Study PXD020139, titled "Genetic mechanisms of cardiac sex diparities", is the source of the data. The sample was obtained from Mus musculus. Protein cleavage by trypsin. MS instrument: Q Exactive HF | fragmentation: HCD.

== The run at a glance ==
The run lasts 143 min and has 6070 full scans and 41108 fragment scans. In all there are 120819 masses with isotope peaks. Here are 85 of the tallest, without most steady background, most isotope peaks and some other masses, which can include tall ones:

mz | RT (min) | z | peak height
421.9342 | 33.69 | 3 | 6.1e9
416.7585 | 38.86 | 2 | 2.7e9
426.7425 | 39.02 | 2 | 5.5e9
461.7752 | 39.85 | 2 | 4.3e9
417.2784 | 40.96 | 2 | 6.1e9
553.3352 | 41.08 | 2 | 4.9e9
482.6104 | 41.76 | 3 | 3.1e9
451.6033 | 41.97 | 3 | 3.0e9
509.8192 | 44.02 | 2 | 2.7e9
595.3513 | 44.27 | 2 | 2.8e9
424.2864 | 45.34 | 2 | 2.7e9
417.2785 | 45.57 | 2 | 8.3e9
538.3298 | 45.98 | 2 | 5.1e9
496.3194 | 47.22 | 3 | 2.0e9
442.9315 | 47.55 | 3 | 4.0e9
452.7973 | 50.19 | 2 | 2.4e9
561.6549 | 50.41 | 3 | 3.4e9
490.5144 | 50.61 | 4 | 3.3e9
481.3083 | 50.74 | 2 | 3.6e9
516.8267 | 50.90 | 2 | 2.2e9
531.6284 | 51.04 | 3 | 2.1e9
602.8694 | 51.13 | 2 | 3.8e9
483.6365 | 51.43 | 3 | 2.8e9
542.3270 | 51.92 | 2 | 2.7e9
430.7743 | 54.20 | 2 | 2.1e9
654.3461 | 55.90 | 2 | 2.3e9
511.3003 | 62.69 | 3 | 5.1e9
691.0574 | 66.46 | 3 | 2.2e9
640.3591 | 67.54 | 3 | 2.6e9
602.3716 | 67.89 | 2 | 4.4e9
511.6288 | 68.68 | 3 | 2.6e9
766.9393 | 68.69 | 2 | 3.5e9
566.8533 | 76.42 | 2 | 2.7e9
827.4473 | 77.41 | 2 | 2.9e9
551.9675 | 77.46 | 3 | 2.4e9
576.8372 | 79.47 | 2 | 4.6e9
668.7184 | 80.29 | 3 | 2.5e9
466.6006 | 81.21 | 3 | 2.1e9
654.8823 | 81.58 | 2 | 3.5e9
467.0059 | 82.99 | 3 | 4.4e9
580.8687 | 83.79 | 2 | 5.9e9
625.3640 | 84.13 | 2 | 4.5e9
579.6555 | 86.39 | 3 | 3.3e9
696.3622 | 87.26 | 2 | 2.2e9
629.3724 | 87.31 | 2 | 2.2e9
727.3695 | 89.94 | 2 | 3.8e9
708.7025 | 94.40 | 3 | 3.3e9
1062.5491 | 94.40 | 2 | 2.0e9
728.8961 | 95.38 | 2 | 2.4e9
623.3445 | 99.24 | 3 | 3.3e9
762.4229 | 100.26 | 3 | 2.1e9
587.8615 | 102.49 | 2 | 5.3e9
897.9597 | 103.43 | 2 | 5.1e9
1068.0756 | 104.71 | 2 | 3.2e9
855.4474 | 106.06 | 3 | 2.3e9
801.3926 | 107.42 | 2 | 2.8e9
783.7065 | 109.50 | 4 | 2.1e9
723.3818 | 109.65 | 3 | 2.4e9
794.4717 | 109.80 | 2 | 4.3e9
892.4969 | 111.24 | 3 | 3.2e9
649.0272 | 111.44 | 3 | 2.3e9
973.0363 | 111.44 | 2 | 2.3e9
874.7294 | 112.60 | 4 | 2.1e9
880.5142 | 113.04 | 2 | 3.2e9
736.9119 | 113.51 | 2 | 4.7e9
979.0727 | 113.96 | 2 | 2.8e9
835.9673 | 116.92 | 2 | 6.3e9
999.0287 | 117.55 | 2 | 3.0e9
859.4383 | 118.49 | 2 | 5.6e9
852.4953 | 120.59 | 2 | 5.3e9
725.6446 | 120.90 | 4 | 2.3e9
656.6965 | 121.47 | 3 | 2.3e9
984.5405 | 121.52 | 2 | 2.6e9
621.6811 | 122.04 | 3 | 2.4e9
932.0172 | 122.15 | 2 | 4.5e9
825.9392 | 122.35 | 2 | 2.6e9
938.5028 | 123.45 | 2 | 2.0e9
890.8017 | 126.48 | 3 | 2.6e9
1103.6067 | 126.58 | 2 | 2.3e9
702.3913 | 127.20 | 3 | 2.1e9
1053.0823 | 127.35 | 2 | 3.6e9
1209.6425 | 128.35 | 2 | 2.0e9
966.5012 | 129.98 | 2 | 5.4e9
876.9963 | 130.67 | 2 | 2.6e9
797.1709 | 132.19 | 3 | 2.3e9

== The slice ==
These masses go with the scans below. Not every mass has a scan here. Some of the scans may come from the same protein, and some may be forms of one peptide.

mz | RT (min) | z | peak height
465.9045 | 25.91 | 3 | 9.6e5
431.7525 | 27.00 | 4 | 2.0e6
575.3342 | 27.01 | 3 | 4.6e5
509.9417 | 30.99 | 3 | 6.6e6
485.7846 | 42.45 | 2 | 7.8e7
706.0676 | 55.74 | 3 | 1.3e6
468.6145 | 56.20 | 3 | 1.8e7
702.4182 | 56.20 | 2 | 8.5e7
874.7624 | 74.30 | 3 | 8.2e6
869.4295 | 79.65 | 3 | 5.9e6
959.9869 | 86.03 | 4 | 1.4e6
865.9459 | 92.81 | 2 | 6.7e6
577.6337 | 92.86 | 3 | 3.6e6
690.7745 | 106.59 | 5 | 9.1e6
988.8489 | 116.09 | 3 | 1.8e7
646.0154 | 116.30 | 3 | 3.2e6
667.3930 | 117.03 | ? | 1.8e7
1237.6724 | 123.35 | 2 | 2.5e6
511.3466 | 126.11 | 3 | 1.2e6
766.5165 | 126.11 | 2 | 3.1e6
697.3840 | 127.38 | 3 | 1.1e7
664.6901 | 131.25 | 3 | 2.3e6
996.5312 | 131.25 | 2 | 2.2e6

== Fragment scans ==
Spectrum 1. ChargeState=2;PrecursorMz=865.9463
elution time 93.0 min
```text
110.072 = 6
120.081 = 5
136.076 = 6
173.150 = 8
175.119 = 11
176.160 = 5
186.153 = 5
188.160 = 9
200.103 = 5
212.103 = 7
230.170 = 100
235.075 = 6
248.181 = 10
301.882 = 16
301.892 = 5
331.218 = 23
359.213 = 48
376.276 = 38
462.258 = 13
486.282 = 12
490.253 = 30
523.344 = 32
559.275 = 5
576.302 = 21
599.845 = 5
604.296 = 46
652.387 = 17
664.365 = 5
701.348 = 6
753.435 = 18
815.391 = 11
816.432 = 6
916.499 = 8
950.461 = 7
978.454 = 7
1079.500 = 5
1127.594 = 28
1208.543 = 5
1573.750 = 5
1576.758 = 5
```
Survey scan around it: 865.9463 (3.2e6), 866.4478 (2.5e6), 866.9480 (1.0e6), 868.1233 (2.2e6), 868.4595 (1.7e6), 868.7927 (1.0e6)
Labelled peaks: 376.276 is y1 +K[TMT6plex] | 523.344 is y2 +F | 652.387 is y3 +E | 753.435 is y4 +T | 916.499 is y5 +Y | 1127.594 is y7 +PN | 359.213 is b1 +[TMT6plex]-E | 490.253 is b2 +M | 604.296 is b3 +N | 701.348 is b4 +P | 815.391 is b5 +N | 978.454 is b6 +Y | 1079.500 is b7 +T | 1208.543 is b8 +E | 331.218 is a1 | 462.258 is a2 | 576.302 is a3 | 950.461 is a6 | 212.103 is NP internal | 120.081 is immonium F | 136.076 is immonium Y | 230.170 is tag ion
Peptide: [TMT6plex]-EMNPNYTEFK[TMT6plex], confident

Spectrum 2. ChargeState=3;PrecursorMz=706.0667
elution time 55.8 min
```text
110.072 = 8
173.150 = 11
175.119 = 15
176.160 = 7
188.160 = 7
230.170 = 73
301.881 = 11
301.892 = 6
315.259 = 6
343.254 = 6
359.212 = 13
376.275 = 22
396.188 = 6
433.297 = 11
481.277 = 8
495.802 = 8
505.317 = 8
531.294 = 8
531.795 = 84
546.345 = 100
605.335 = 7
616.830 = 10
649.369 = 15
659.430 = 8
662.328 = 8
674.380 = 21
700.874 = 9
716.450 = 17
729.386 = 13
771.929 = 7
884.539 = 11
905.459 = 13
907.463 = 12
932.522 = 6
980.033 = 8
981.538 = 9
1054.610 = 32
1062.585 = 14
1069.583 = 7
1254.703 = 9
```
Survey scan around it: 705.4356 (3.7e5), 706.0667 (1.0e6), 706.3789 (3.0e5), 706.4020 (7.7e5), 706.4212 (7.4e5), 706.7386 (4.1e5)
Labelled peaks: none made
Peptide: no peptide assigned

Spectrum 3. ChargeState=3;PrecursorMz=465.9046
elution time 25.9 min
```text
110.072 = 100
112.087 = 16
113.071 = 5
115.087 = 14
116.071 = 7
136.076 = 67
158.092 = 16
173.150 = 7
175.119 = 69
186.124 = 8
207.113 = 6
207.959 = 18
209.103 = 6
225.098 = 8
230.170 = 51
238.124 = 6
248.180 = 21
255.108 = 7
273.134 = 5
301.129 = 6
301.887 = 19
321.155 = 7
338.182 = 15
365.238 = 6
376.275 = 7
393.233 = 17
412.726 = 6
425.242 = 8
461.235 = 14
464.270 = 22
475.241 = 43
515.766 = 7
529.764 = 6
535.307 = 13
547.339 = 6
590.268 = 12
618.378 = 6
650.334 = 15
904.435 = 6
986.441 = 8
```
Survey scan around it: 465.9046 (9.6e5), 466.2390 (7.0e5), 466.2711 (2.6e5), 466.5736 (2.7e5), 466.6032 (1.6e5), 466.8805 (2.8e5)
Labelled peaks: 175.119 is y1 +R | 338.182 is y2 +Y | 475.241 is y3 +H | 238.124 is y3²⁺ | 590.268 is y4 +N[Deamidated] | 393.233 is b1 +[TMT6plex]-Y | 464.270 is b2 +A | 535.307 is b3 +A | 650.334 is b4 +D | 461.235 is b6²⁺ +RN[Deamidated] | 529.764 is b7²⁺ +H | 158.092 is y1-NH3 | 321.155 is y2-NH3 | 986.441 is y8-NH3 | 904.435 is b6-NH3 | 365.238 is a1 | 273.134 is HY-CO internal | 301.129 is HY internal | 110.072 is immonium H | 112.087 is immonium R-NH3 | 136.076 is immonium Y | 230.170 is tag ion
Peptide: [TMT6plex]-YAADRN[Deamidated]HYR, confident

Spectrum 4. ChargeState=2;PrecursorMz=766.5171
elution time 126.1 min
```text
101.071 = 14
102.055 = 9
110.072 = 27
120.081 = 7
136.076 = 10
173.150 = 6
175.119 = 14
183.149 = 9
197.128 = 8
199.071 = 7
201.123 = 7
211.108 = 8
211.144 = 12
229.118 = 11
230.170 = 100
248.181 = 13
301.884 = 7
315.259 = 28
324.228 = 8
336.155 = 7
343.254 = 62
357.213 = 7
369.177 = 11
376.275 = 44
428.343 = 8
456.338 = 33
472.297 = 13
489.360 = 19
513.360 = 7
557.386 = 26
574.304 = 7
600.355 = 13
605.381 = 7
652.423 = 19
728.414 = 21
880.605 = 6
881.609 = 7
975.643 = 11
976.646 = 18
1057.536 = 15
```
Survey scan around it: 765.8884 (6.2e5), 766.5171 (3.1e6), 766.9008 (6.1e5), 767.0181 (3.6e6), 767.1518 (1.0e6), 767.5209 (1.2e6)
Labelled peaks: 376.275 is y1 +K[TMT6plex] | 489.360 is y2 +I | 652.423 is y3 +Y | 975.643 is y6 +PII | 343.254 is b1 +[TMT6plex]-L | 456.338 is b2 +I | 557.386 is b3 +T | 880.605 is b6 +PII | 315.259 is a1 | 428.343 is a2 | 183.149 is PI-CO internal | 211.144 is PI internal | 324.228 is PII internal | 136.076 is immonium Y | 230.170 is tag ion | 881.609 is b6 isotope
Peptide: [TMT6plex]-LITPIIYIK[TMT6plex], confident

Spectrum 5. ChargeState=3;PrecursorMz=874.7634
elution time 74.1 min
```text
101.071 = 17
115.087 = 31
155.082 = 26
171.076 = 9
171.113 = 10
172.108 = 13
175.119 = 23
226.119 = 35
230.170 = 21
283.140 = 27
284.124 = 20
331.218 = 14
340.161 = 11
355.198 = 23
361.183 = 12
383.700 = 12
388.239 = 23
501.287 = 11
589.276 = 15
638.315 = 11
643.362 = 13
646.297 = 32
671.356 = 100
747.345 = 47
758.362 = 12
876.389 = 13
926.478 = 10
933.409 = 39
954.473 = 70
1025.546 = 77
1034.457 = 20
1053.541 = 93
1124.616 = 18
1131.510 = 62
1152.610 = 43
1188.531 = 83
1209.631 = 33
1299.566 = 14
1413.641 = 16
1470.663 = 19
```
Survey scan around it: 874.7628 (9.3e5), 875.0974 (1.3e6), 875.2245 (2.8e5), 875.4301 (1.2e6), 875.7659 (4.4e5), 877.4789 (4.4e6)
Labelled peaks: 175.119 is y1 +R | 361.183 is y3 +GE | 589.276 is y5 +PM | 646.297 is y6 +G | 747.345 is y7 +T | 876.389 is y8 +E | 933.409 is y9 +G | 1034.457 is y10 +T | 1131.510 is y11 +P | 1188.531 is y12 +G | 1413.641 is y14 +PQ | 1470.663 is y15 +G | 331.218 is b1 +[TMT6plex]-T | 388.239 is b2 +G | 501.287 is b3 +P[Oxidation] | 671.356 is b5 +P[Oxidation]G | 954.473 is b8 +P[Oxidation]P[Oxidation]G | 1053.541 is b9 +V | 1152.610 is b10 +V | 1209.631 is b11 +G | 1299.566 is y13-NH3 | 643.362 is a5 | 926.478 is a8 | 1025.546 is a9 | 1124.616 is a10 | 155.082 is GP internal | 171.076 is GP[Oxidation] internal | 226.119 is PQ internal | 283.140 is GPQ internal | 284.124 is GP[Oxidation]P[Oxidation] internal | 340.161 is GPQG internal | 101.071 is immonium Q | 230.170 is tag ion
Peptide: [TMT6plex]-TGP[Oxidation]P[Oxidation]GP[Oxidation]P[Oxidation]GVVGPQGPTGETGPMGER, likely

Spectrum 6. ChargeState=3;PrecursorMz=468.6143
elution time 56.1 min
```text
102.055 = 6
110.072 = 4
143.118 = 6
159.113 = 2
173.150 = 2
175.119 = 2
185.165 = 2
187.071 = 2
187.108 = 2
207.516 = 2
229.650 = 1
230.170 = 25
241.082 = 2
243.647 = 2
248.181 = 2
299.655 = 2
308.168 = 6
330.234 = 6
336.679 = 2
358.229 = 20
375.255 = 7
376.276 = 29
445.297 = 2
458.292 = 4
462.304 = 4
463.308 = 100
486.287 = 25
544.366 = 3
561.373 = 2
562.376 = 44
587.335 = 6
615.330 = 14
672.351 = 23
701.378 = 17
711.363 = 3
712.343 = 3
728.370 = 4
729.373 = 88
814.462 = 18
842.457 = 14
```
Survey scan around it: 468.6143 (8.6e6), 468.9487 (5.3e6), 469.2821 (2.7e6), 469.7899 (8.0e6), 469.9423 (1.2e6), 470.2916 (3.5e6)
Labelled peaks: 376.276 is y1 +K[TMT6plex] | 463.308 is y2 +S | 562.376 is y3 +V | 358.229 is b1 +[TMT6plex]-Q | 486.287 is b2 +Q | 615.330 is b3 +E | 672.351 is b4 +G | 729.373 is b5 +G | 842.457 is b6 +I | 445.297 is y2-H2O | 544.366 is y3-H2O | 711.363 is b5-H2O | 712.343 is b5-NH3 | 330.234 is a1 | 458.292 is a2 | 587.335 is a3 | 701.378 is a5 | 814.462 is a6 | 159.113 is VS-CO internal | 187.071 is EG internal | 187.108 is VS internal | 102.055 is immonium E | 230.170 is tag ion
Peptide: [TMT6plex]-QQEGGIVSK[TMT6plex], confident

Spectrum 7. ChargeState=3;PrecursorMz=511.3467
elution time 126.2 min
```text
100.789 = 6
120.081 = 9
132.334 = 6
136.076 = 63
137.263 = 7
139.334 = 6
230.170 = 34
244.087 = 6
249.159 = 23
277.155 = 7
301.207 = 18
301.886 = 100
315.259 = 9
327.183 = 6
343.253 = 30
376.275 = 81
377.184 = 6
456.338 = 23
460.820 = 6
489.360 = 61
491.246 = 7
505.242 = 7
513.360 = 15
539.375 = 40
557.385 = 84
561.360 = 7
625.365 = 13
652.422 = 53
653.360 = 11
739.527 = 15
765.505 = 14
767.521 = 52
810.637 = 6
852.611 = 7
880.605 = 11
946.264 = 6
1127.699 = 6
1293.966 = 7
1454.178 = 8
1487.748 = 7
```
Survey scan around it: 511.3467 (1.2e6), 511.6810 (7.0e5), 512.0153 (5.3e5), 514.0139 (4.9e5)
Same neutral mass as scan 4, at another charge and at about the same time. Recurring here: scan 4's b1, b2, b3, b6, y1, y2 and y3.
Labelled peaks: 376.275 is y1 +K[TMT6plex] | 489.360 is y2 +I | 652.422 is y3 +Y | 765.505 is y4 +I | 343.253 is b1 +[TMT6plex]-L | 456.338 is b2 +I | 557.385 is b3 +T | 767.521 is b5 +PI | 880.605 is b6 +I | 539.375 is b3-H2O | 315.259 is a1 | 739.527 is a5 | 852.611 is a6 | 249.159 is IY-CO internal | 277.155 is IY internal | 136.076 is immonium Y | 230.170 is tag ion
Peptide: [TMT6plex]-LITPIIYIK[TMT6plex], confident

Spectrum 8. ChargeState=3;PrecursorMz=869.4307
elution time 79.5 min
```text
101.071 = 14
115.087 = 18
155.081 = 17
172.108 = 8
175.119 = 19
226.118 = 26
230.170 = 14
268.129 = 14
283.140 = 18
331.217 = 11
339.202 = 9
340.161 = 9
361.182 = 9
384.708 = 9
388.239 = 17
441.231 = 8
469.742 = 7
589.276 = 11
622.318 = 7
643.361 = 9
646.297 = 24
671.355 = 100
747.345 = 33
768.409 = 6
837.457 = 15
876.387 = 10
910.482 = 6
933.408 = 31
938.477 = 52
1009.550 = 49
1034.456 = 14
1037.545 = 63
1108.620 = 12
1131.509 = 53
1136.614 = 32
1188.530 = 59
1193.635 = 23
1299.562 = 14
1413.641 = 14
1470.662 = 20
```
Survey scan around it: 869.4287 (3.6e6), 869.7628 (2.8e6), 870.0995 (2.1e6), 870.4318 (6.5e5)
Labelled peaks: 175.119 is y1 +R | 361.182 is y3 +GE | 589.276 is y5 +PM | 646.297 is y6 +G | 747.345 is y7 +T | 876.387 is y8 +E | 933.408 is y9 +G | 1034.456 is y10 +T | 1131.509 is y11 +P | 1188.530 is y12 +G | 1413.641 is y14 +PQ | 1470.662 is y15 +G | 331.217 is b1 +[TMT6plex]-T | 388.239 is b2 +G | 671.355 is b5 +P[Oxidation]P[Oxidation]G | 768.409 is b6 +P | 938.477 is b8 +P[Oxidation]G | 1037.545 is b9 +V | 1136.614 is b10 +V | 1193.635 is b11 +G | 1299.562 is y13-NH3 | 643.361 is a5 | 910.482 is a8 | 1009.550 is a9 | 1108.620 is a10 | 155.081 is GP internal | 226.118 is PQ internal | 268.129 is P[Oxidation]GP internal | 283.140 is GPQ internal | 340.161 is GPQG internal | 101.071 is immonium Q | 230.170 is tag ion
Peptide: [TMT6plex]-TGP[Oxidation]P[Oxidation]GPP[Oxidation]GVVGPQGPTGETGPMGER, likely

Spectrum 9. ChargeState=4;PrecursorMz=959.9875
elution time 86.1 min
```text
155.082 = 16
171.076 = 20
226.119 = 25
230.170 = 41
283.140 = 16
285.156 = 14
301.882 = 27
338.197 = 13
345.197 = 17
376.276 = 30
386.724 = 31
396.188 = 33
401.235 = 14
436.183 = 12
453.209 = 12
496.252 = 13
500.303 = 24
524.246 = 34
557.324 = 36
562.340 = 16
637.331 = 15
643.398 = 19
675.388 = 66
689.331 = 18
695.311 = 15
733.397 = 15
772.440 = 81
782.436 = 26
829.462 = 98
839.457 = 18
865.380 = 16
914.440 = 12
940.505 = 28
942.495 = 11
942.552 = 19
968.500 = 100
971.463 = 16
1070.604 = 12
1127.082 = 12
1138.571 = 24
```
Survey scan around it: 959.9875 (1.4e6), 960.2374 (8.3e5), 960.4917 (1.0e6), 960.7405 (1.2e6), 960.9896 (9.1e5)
Labelled peaks: 376.276 is y1 +K[TMT6plex] | 562.340 is y3 +GE | 675.388 is y4 +P[Oxidation] | 338.197 is y4²⁺ | 772.440 is y5 +P | 386.724 is y5²⁺ | 829.462 is y6 +G | 942.552 is y7 +I | 1070.604 is y9 +GA | 733.397 is y13²⁺ | 401.235 is b2 +[TMT6plex]-GN | 500.303 is b3 +V | 557.324 is b4 +G | 782.436 is b6 +PQ | 839.457 is b7 +G | 968.500 is b8 +E | 1138.571 is b10 +P[Oxidation]G | 940.505 is a8 | 155.082 is GP internal | 171.076 is P[Oxidation]G internal | 226.119 is PQ internal | 283.140 is GPQ internal | 396.188 is PP[Oxidation]GQ internal | 453.209 is P[Oxidation]GPQG internal | 524.246 is PP[Oxidation]GQQ internal | 230.170 is tag ion
Peptide: [TMT6plex]-GNVGPQGEP[Oxidation]GPP[Oxidation]GQQGNP[Oxidation]GAQGLP[Oxidation]GPQGAIGPP[Oxidation]GEK[TMT6plex], unlikely

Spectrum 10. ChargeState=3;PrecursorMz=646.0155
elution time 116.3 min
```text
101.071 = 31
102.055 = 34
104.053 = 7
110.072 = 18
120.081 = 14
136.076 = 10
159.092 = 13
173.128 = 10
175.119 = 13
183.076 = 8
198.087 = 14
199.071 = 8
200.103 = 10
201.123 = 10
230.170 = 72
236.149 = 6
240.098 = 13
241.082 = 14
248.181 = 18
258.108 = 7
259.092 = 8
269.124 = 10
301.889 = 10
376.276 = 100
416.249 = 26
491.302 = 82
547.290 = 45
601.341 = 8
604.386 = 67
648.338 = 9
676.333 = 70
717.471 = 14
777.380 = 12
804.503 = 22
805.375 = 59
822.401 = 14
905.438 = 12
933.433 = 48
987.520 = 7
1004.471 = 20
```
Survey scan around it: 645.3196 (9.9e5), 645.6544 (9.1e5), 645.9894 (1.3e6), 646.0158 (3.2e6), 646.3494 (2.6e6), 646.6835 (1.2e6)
Labelled peaks: 376.276 is y1 +K[TMT6plex] | 491.302 is y2 +D | 604.386 is y3 +I | 717.471 is y4 +L | 804.503 is y5 +S | 416.249 is b1 +[TMT6plex]-W | 547.290 is b2 +M | 676.333 is b3 +E | 805.375 is b4 +E | 933.433 is b5 +Q | 1004.471 is b6 +A | 648.338 is a3 | 777.380 is a4 | 905.438 is a5 | 173.128 is SL-CO internal | 200.103 is QA internal | 201.123 is SL internal | 240.098 is EQ-H2O internal | 241.082 is EE-H2O internal | 258.108 is EQ internal | 259.092 is EE internal | 101.071 is immonium Q | 102.055 is immonium E | 104.053 is immonium M | 159.092 is immonium W | 230.170 is tag ion
Peptide: [TMT6plex]-WMEEQAQSLIDK[TMT6plex], confident

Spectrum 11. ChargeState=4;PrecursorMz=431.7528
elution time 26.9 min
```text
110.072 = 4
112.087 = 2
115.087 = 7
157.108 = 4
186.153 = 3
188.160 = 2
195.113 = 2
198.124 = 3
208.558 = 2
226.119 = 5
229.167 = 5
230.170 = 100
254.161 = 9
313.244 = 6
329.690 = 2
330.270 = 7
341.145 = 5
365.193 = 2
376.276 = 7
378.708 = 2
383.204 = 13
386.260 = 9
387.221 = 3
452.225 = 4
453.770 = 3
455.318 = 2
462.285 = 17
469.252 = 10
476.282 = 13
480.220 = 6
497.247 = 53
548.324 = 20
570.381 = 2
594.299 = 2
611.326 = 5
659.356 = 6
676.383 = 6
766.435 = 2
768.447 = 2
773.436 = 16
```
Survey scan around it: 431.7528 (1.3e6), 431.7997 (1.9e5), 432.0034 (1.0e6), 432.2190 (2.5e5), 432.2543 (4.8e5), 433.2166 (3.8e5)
Labelled peaks: 376.276 is y1 +K[TMT6plex] | 548.324 is y3 +DG | 676.383 is y4 +Q | 773.436 is y5 +P | 387.221 is y5²⁺ | 254.161 is b2 +RP | 383.204 is b3 +E | 497.247 is b4 +N | 594.299 is b5 +P | 476.282 is b6²⁺ +K[TMT6plex] | 659.356 is y4-NH3 | 329.690 is y4-H2O²⁺ | 378.708 is y5-NH3²⁺ | 365.193 is b3-H2O | 480.220 is b4-NH3 | 469.252 is a4 | 198.124 is PQ-CO internal | 226.119 is PQ internal | 341.145 is PEN internal | 455.318 is PK[TMT6plex] internal | 112.087 is immonium R-NH3 | 230.170 is tag ion
Peptide: RPENPK[TMT6plex]PQDGK[TMT6plex], confident

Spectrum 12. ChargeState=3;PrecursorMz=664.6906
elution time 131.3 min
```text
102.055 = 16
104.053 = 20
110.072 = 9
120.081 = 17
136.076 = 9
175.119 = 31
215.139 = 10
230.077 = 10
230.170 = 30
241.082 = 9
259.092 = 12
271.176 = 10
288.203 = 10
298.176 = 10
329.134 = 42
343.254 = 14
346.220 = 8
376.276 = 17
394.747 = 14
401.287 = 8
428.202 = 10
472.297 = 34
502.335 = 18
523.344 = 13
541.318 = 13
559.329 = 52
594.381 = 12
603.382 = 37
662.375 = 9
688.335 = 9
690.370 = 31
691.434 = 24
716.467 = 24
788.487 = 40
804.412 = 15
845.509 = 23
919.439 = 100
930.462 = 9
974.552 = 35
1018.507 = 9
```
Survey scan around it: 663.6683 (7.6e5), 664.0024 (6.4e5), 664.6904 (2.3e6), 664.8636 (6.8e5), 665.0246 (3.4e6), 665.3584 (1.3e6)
Labelled peaks: 175.119 is y1 +R | 288.203 is y2 +L | 401.287 is y3 +L | 502.335 is y4 +T | 603.382 is y5 +T | 716.467 is y6 +L | 845.509 is y7 +E | 974.552 is y8 +E | 343.254 is b1 +[TMT6plex]-L | 472.297 is b2 +E | 559.329 is b3 +S | 690.370 is b4 +M | 804.412 is b5 +N | 919.439 is b6 +D | 1018.507 is b7 +V | 271.176 is y2-NH3 | 541.318 is b3-H2O | 662.375 is a4 | 215.139 is LT internal | 230.077 is ND internal | 241.082 is EE-H2O internal | 259.092 is EE internal | 102.055 is immonium E | 104.053 is immonium M | 230.170 is tag ion
Peptide: [TMT6plex]-LESMNDVEELTTLLR, confident

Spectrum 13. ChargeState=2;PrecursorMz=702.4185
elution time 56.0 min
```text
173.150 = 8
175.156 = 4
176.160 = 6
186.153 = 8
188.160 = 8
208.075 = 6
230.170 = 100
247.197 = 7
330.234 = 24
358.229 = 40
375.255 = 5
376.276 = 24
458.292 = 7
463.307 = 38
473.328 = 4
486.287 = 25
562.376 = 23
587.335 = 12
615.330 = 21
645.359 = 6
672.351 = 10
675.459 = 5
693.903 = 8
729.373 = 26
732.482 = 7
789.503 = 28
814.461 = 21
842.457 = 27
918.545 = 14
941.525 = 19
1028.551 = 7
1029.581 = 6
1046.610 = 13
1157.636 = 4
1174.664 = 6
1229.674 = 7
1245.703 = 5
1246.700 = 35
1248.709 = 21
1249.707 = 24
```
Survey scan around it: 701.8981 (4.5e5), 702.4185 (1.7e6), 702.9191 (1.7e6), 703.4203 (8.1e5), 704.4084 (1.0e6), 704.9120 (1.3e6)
Same neutral mass as scan 6, at another charge and at about the same time. Recurring here: that scan's b2, b3, b4, b5, b6, y1, y2 and y3.
Labelled peaks: 376.276 is y1 +K[TMT6plex] | 463.307 is y2 +S | 562.376 is y3 +V | 675.459 is y4 +I | 732.482 is y5 +G | 789.503 is y6 +G | 918.545 is y7 +E | 1046.610 is y8 +Q | 358.229 is b1 +[TMT6plex]-Q | 486.287 is b2 +Q | 615.330 is b3 +E | 672.351 is b4 +G | 729.373 is b5 +G | 842.457 is b6 +I | 941.525 is b7 +V | 1028.551 is b8 +S | 1029.581 is y8-NH3 | 330.234 is a1 | 458.292 is a2 | 587.335 is a3 | 814.461 is a6 | 693.903 is prec-NH3²⁺ | 230.170 is tag ion
Peptide: [TMT6plex]-QQEGGIVSK[TMT6plex], confident

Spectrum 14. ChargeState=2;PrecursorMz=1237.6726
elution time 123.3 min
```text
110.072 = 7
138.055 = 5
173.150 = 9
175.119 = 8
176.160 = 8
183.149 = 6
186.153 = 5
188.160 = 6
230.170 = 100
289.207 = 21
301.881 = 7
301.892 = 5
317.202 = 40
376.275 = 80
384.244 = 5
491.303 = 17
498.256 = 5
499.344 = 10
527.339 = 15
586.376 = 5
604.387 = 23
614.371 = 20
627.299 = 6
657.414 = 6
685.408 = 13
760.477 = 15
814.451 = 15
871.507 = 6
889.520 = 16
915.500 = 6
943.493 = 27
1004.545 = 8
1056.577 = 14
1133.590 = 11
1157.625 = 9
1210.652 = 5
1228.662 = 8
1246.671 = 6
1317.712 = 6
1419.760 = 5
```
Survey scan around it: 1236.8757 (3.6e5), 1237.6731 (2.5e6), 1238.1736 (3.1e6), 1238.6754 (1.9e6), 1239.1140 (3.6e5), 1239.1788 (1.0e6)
Labelled peaks: 376.275 is y1 +K[TMT6plex] | 491.303 is y2 +D | 604.387 is y3 +L | 760.477 is y5 +GV | 889.520 is y6 +E | 1004.545 is y7 +D | 1133.590 is y8 +E | 1246.671 is y9 +I | 1317.712 is y10 +A | 317.202 is b1 +[TMT6plex]-S | 527.339 is b3 +PL | 614.371 is b4 +S | 685.408 is b5 +A | 814.451 is b6 +E | 943.493 is b7 +E | 1056.577 is b8 +L | 1157.625 is b9 +T | 1228.662 is b10 +A | 586.376 is y3-H2O | 871.507 is y6-H2O | 1210.652 is b10-H2O | 289.207 is a1 | 499.344 is a3 | 657.414 is a5 | 915.500 is a7 | 498.256 is PLSAE internal | 627.299 is PLSAEE internal | 230.170 is tag ion
Peptide: [TMT6plex]-SPLSAEELTAIEDEGVLDK[TMT6plex], confident

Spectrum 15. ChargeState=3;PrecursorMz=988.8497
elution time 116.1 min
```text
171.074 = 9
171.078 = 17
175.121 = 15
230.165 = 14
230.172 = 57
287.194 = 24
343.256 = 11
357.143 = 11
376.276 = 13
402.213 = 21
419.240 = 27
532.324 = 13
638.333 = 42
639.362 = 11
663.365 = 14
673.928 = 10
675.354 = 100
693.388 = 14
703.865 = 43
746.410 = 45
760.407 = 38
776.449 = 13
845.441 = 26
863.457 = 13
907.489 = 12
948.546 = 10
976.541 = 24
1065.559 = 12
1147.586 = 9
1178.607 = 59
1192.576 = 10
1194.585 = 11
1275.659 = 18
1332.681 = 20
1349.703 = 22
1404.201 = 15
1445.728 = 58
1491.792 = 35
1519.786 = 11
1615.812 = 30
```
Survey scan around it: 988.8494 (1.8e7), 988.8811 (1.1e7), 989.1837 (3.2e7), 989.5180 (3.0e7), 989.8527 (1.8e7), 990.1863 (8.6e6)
Labelled peaks: 175.121 is y1 +R | 419.240 is y3 +PF | 532.324 is y4 +L | 663.365 is y5 +M | 776.449 is y6 +L | 907.489 is y7 +M | 1065.559 is y9 +GT | 1178.607 is y10 +P[Oxidation] | 1275.659 is y11 +P | 638.333 is y11²⁺ | 1332.681 is y12 +G | 1445.728 is y13 +P[Oxidation] | 287.194 is b1 +[TMT6plex]-G | 1349.703 is b12 | 675.354 is b12²⁺ | 703.865 is b13²⁺ +G | 760.407 is b14²⁺ +L | 845.441 is b16²⁺ +P[Oxidation]G | 402.213 is y3-NH3 | 693.388 is b5-NH3 | 863.457 is b7-NH3 | 976.541 is b8-NH3 | 171.078 is P[Oxidation]G internal | 357.143 is P[Oxidation]GAD internal | 230.172 is tag ion
Peptide: [TMT6plex]-GPP[Oxidation]GRP[Oxidation]GLP[Oxidation]GADGLP[Oxidation]GPP[Oxidation]GTMLMLPFR, likely

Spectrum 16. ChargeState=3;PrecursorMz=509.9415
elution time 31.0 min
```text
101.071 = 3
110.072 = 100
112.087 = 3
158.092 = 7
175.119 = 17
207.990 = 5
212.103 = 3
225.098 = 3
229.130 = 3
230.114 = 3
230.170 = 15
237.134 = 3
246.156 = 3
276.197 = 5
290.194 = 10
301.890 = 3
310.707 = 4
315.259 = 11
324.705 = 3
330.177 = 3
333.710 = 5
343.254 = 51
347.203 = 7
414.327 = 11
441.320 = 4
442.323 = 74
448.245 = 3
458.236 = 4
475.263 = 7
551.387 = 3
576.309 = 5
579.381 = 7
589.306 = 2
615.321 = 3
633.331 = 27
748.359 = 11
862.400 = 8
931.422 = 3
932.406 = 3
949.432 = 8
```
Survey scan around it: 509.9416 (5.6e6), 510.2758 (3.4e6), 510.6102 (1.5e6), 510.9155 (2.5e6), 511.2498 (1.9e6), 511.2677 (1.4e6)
Labelled peaks: 175.119 is y1 +R | 246.156 is y2 +A | 347.203 is y3 +T | 475.263 is y4 +Q | 576.309 is y5 +T | 633.331 is y6 +G | 748.359 is y7 +D | 862.400 is y8 +N | 949.432 is y9 +S | 343.254 is b1 +[TMT6plex]-L | 442.323 is b2 +V | 579.381 is b3 +H | 290.194 is b3²⁺ | 333.710 is b4²⁺ +S | 448.245 is b6²⁺ +ND | 158.092 is y1-NH3 | 229.130 is y2-NH3 | 330.177 is y3-NH3 | 458.236 is y4-NH3 | 615.321 is y6-H2O | 931.422 is y9-H2O | 932.406 is y9-NH3 | 324.705 is b4-H2O²⁺ | 315.259 is a1 | 414.327 is a2 | 551.387 is a3 | 212.103 is TQ-H2O internal | 225.098 is HS internal | 230.114 is TQ internal | 237.134 is VH internal | 101.071 is immonium Q | 110.072 is immonium H | 112.087 is immonium R-NH3 | 230.170 is tag ion
Peptide: [TMT6plex]-LVHSNDGTQTAR, confident

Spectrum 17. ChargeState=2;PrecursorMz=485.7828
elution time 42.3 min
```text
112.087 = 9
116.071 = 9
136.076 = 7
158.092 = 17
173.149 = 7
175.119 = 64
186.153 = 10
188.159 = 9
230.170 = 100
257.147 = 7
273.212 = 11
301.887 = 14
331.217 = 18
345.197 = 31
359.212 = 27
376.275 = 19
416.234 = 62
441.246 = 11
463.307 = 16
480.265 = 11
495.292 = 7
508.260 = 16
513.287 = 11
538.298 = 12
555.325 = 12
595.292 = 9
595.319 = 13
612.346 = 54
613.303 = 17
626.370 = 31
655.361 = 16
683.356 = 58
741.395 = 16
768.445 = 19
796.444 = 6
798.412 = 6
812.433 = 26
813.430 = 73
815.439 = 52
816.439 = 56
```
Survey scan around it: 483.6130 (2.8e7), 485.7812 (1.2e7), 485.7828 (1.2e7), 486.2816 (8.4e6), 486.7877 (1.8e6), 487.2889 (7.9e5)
Labelled peaks: none made
Peptide: unassigned

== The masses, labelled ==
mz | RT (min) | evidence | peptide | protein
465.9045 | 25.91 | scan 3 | [TMT6plex]-YAADRN[Deamidated]HYR | Ybx1
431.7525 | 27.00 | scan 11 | RPENPK[TMT6plex]PQDGK[TMT6plex] | Ybx1
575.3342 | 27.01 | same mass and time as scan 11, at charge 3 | RPENPK[TMT6plex]PQDGK[TMT6plex] | Ybx1
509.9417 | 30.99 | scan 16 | [TMT6plex]-LVHSNDGTQTAR | Smtn
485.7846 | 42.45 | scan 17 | unlabelled | -
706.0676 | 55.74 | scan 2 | unlabelled | -
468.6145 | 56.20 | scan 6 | [TMT6plex]-QQEGGIVSK[TMT6plex] | Hspb8
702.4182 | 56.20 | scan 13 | [TMT6plex]-QQEGGIVSK[TMT6plex] | Hspb8
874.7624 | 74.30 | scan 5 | [TMT6plex]-TGP[Oxidation]P[Oxidation]GP[Oxidation]P[Oxidation]GVVGPQGPTGETGPMGER (uncertain) | Col5a1, if the peptide is right
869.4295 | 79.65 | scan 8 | [TMT6plex]-TGP[Oxidation]P[Oxidation]GPP[Oxidation]GVVGPQGPTGETGPMGER (uncertain) | Col5a1, if the peptide is right
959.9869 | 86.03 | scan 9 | [TMT6plex]-GNVGPQGEP[Oxidation]GPP[Oxidation]GQQGNP[Oxidation]GAQGLP[Oxidation]GPQGAIGPP[Oxidation]GEK[TMT6plex] (only a guess) | Col5a1, if the peptide is right
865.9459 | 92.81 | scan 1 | [TMT6plex]-EMNPNYTEFK[TMT6plex] | Gsk3a (or a close relative)
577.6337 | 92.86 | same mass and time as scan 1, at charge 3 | [TMT6plex]-EMNPNYTEFK[TMT6plex] | Gsk3a (or a close relative)
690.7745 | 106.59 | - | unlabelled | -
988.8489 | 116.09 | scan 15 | [TMT6plex]-GPP[Oxidation]GRP[Oxidation]GLP[Oxidation]GADGLP[Oxidation]GPP[Oxidation]GTMLMLPFR (uncertain) | Col5a1 (or a close relative), if the peptide is right
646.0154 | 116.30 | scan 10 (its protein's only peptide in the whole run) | [TMT6plex]-WMEEQAQSLIDK[TMT6plex] | Snrpc (rests on one peptide)
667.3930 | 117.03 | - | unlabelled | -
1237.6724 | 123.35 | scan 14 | [TMT6plex]-SPLSAEELTAIEDEGVLDK[TMT6plex] | Smtn
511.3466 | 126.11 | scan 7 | [TMT6plex]-LITPIIYIK[TMT6plex] | Gsk3a
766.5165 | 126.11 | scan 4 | [TMT6plex]-LITPIIYIK[TMT6plex] | Gsk3a
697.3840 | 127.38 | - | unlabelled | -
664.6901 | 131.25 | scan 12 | [TMT6plex]-LESMNDVEELTTLLR | Smtn
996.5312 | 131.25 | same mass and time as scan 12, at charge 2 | [TMT6plex]-LESMNDVEELTTLLR | Smtn

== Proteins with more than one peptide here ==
- Scans 1, 4 and 7: 2 peptides of Glycogen synthase kinase-3 alpha (Gsk3a, Q2NL51). These scans cover residues 214-222 and 346-355 of its 490 residues. 1 of the peptides could also come from a close relative.
- Scans 3 and 11: 2 peptides of Y-box-binding protein 1 (Ybx1, P62960). These scans cover residues 136-144 and 289-299 of its 322 residues.
- Scans 12, 14 and 16: 3 peptides of Smoothelin (Smtn, Q921U8). These scans cover residues 86-100, 574-592 and 670-681 of its 923 residues.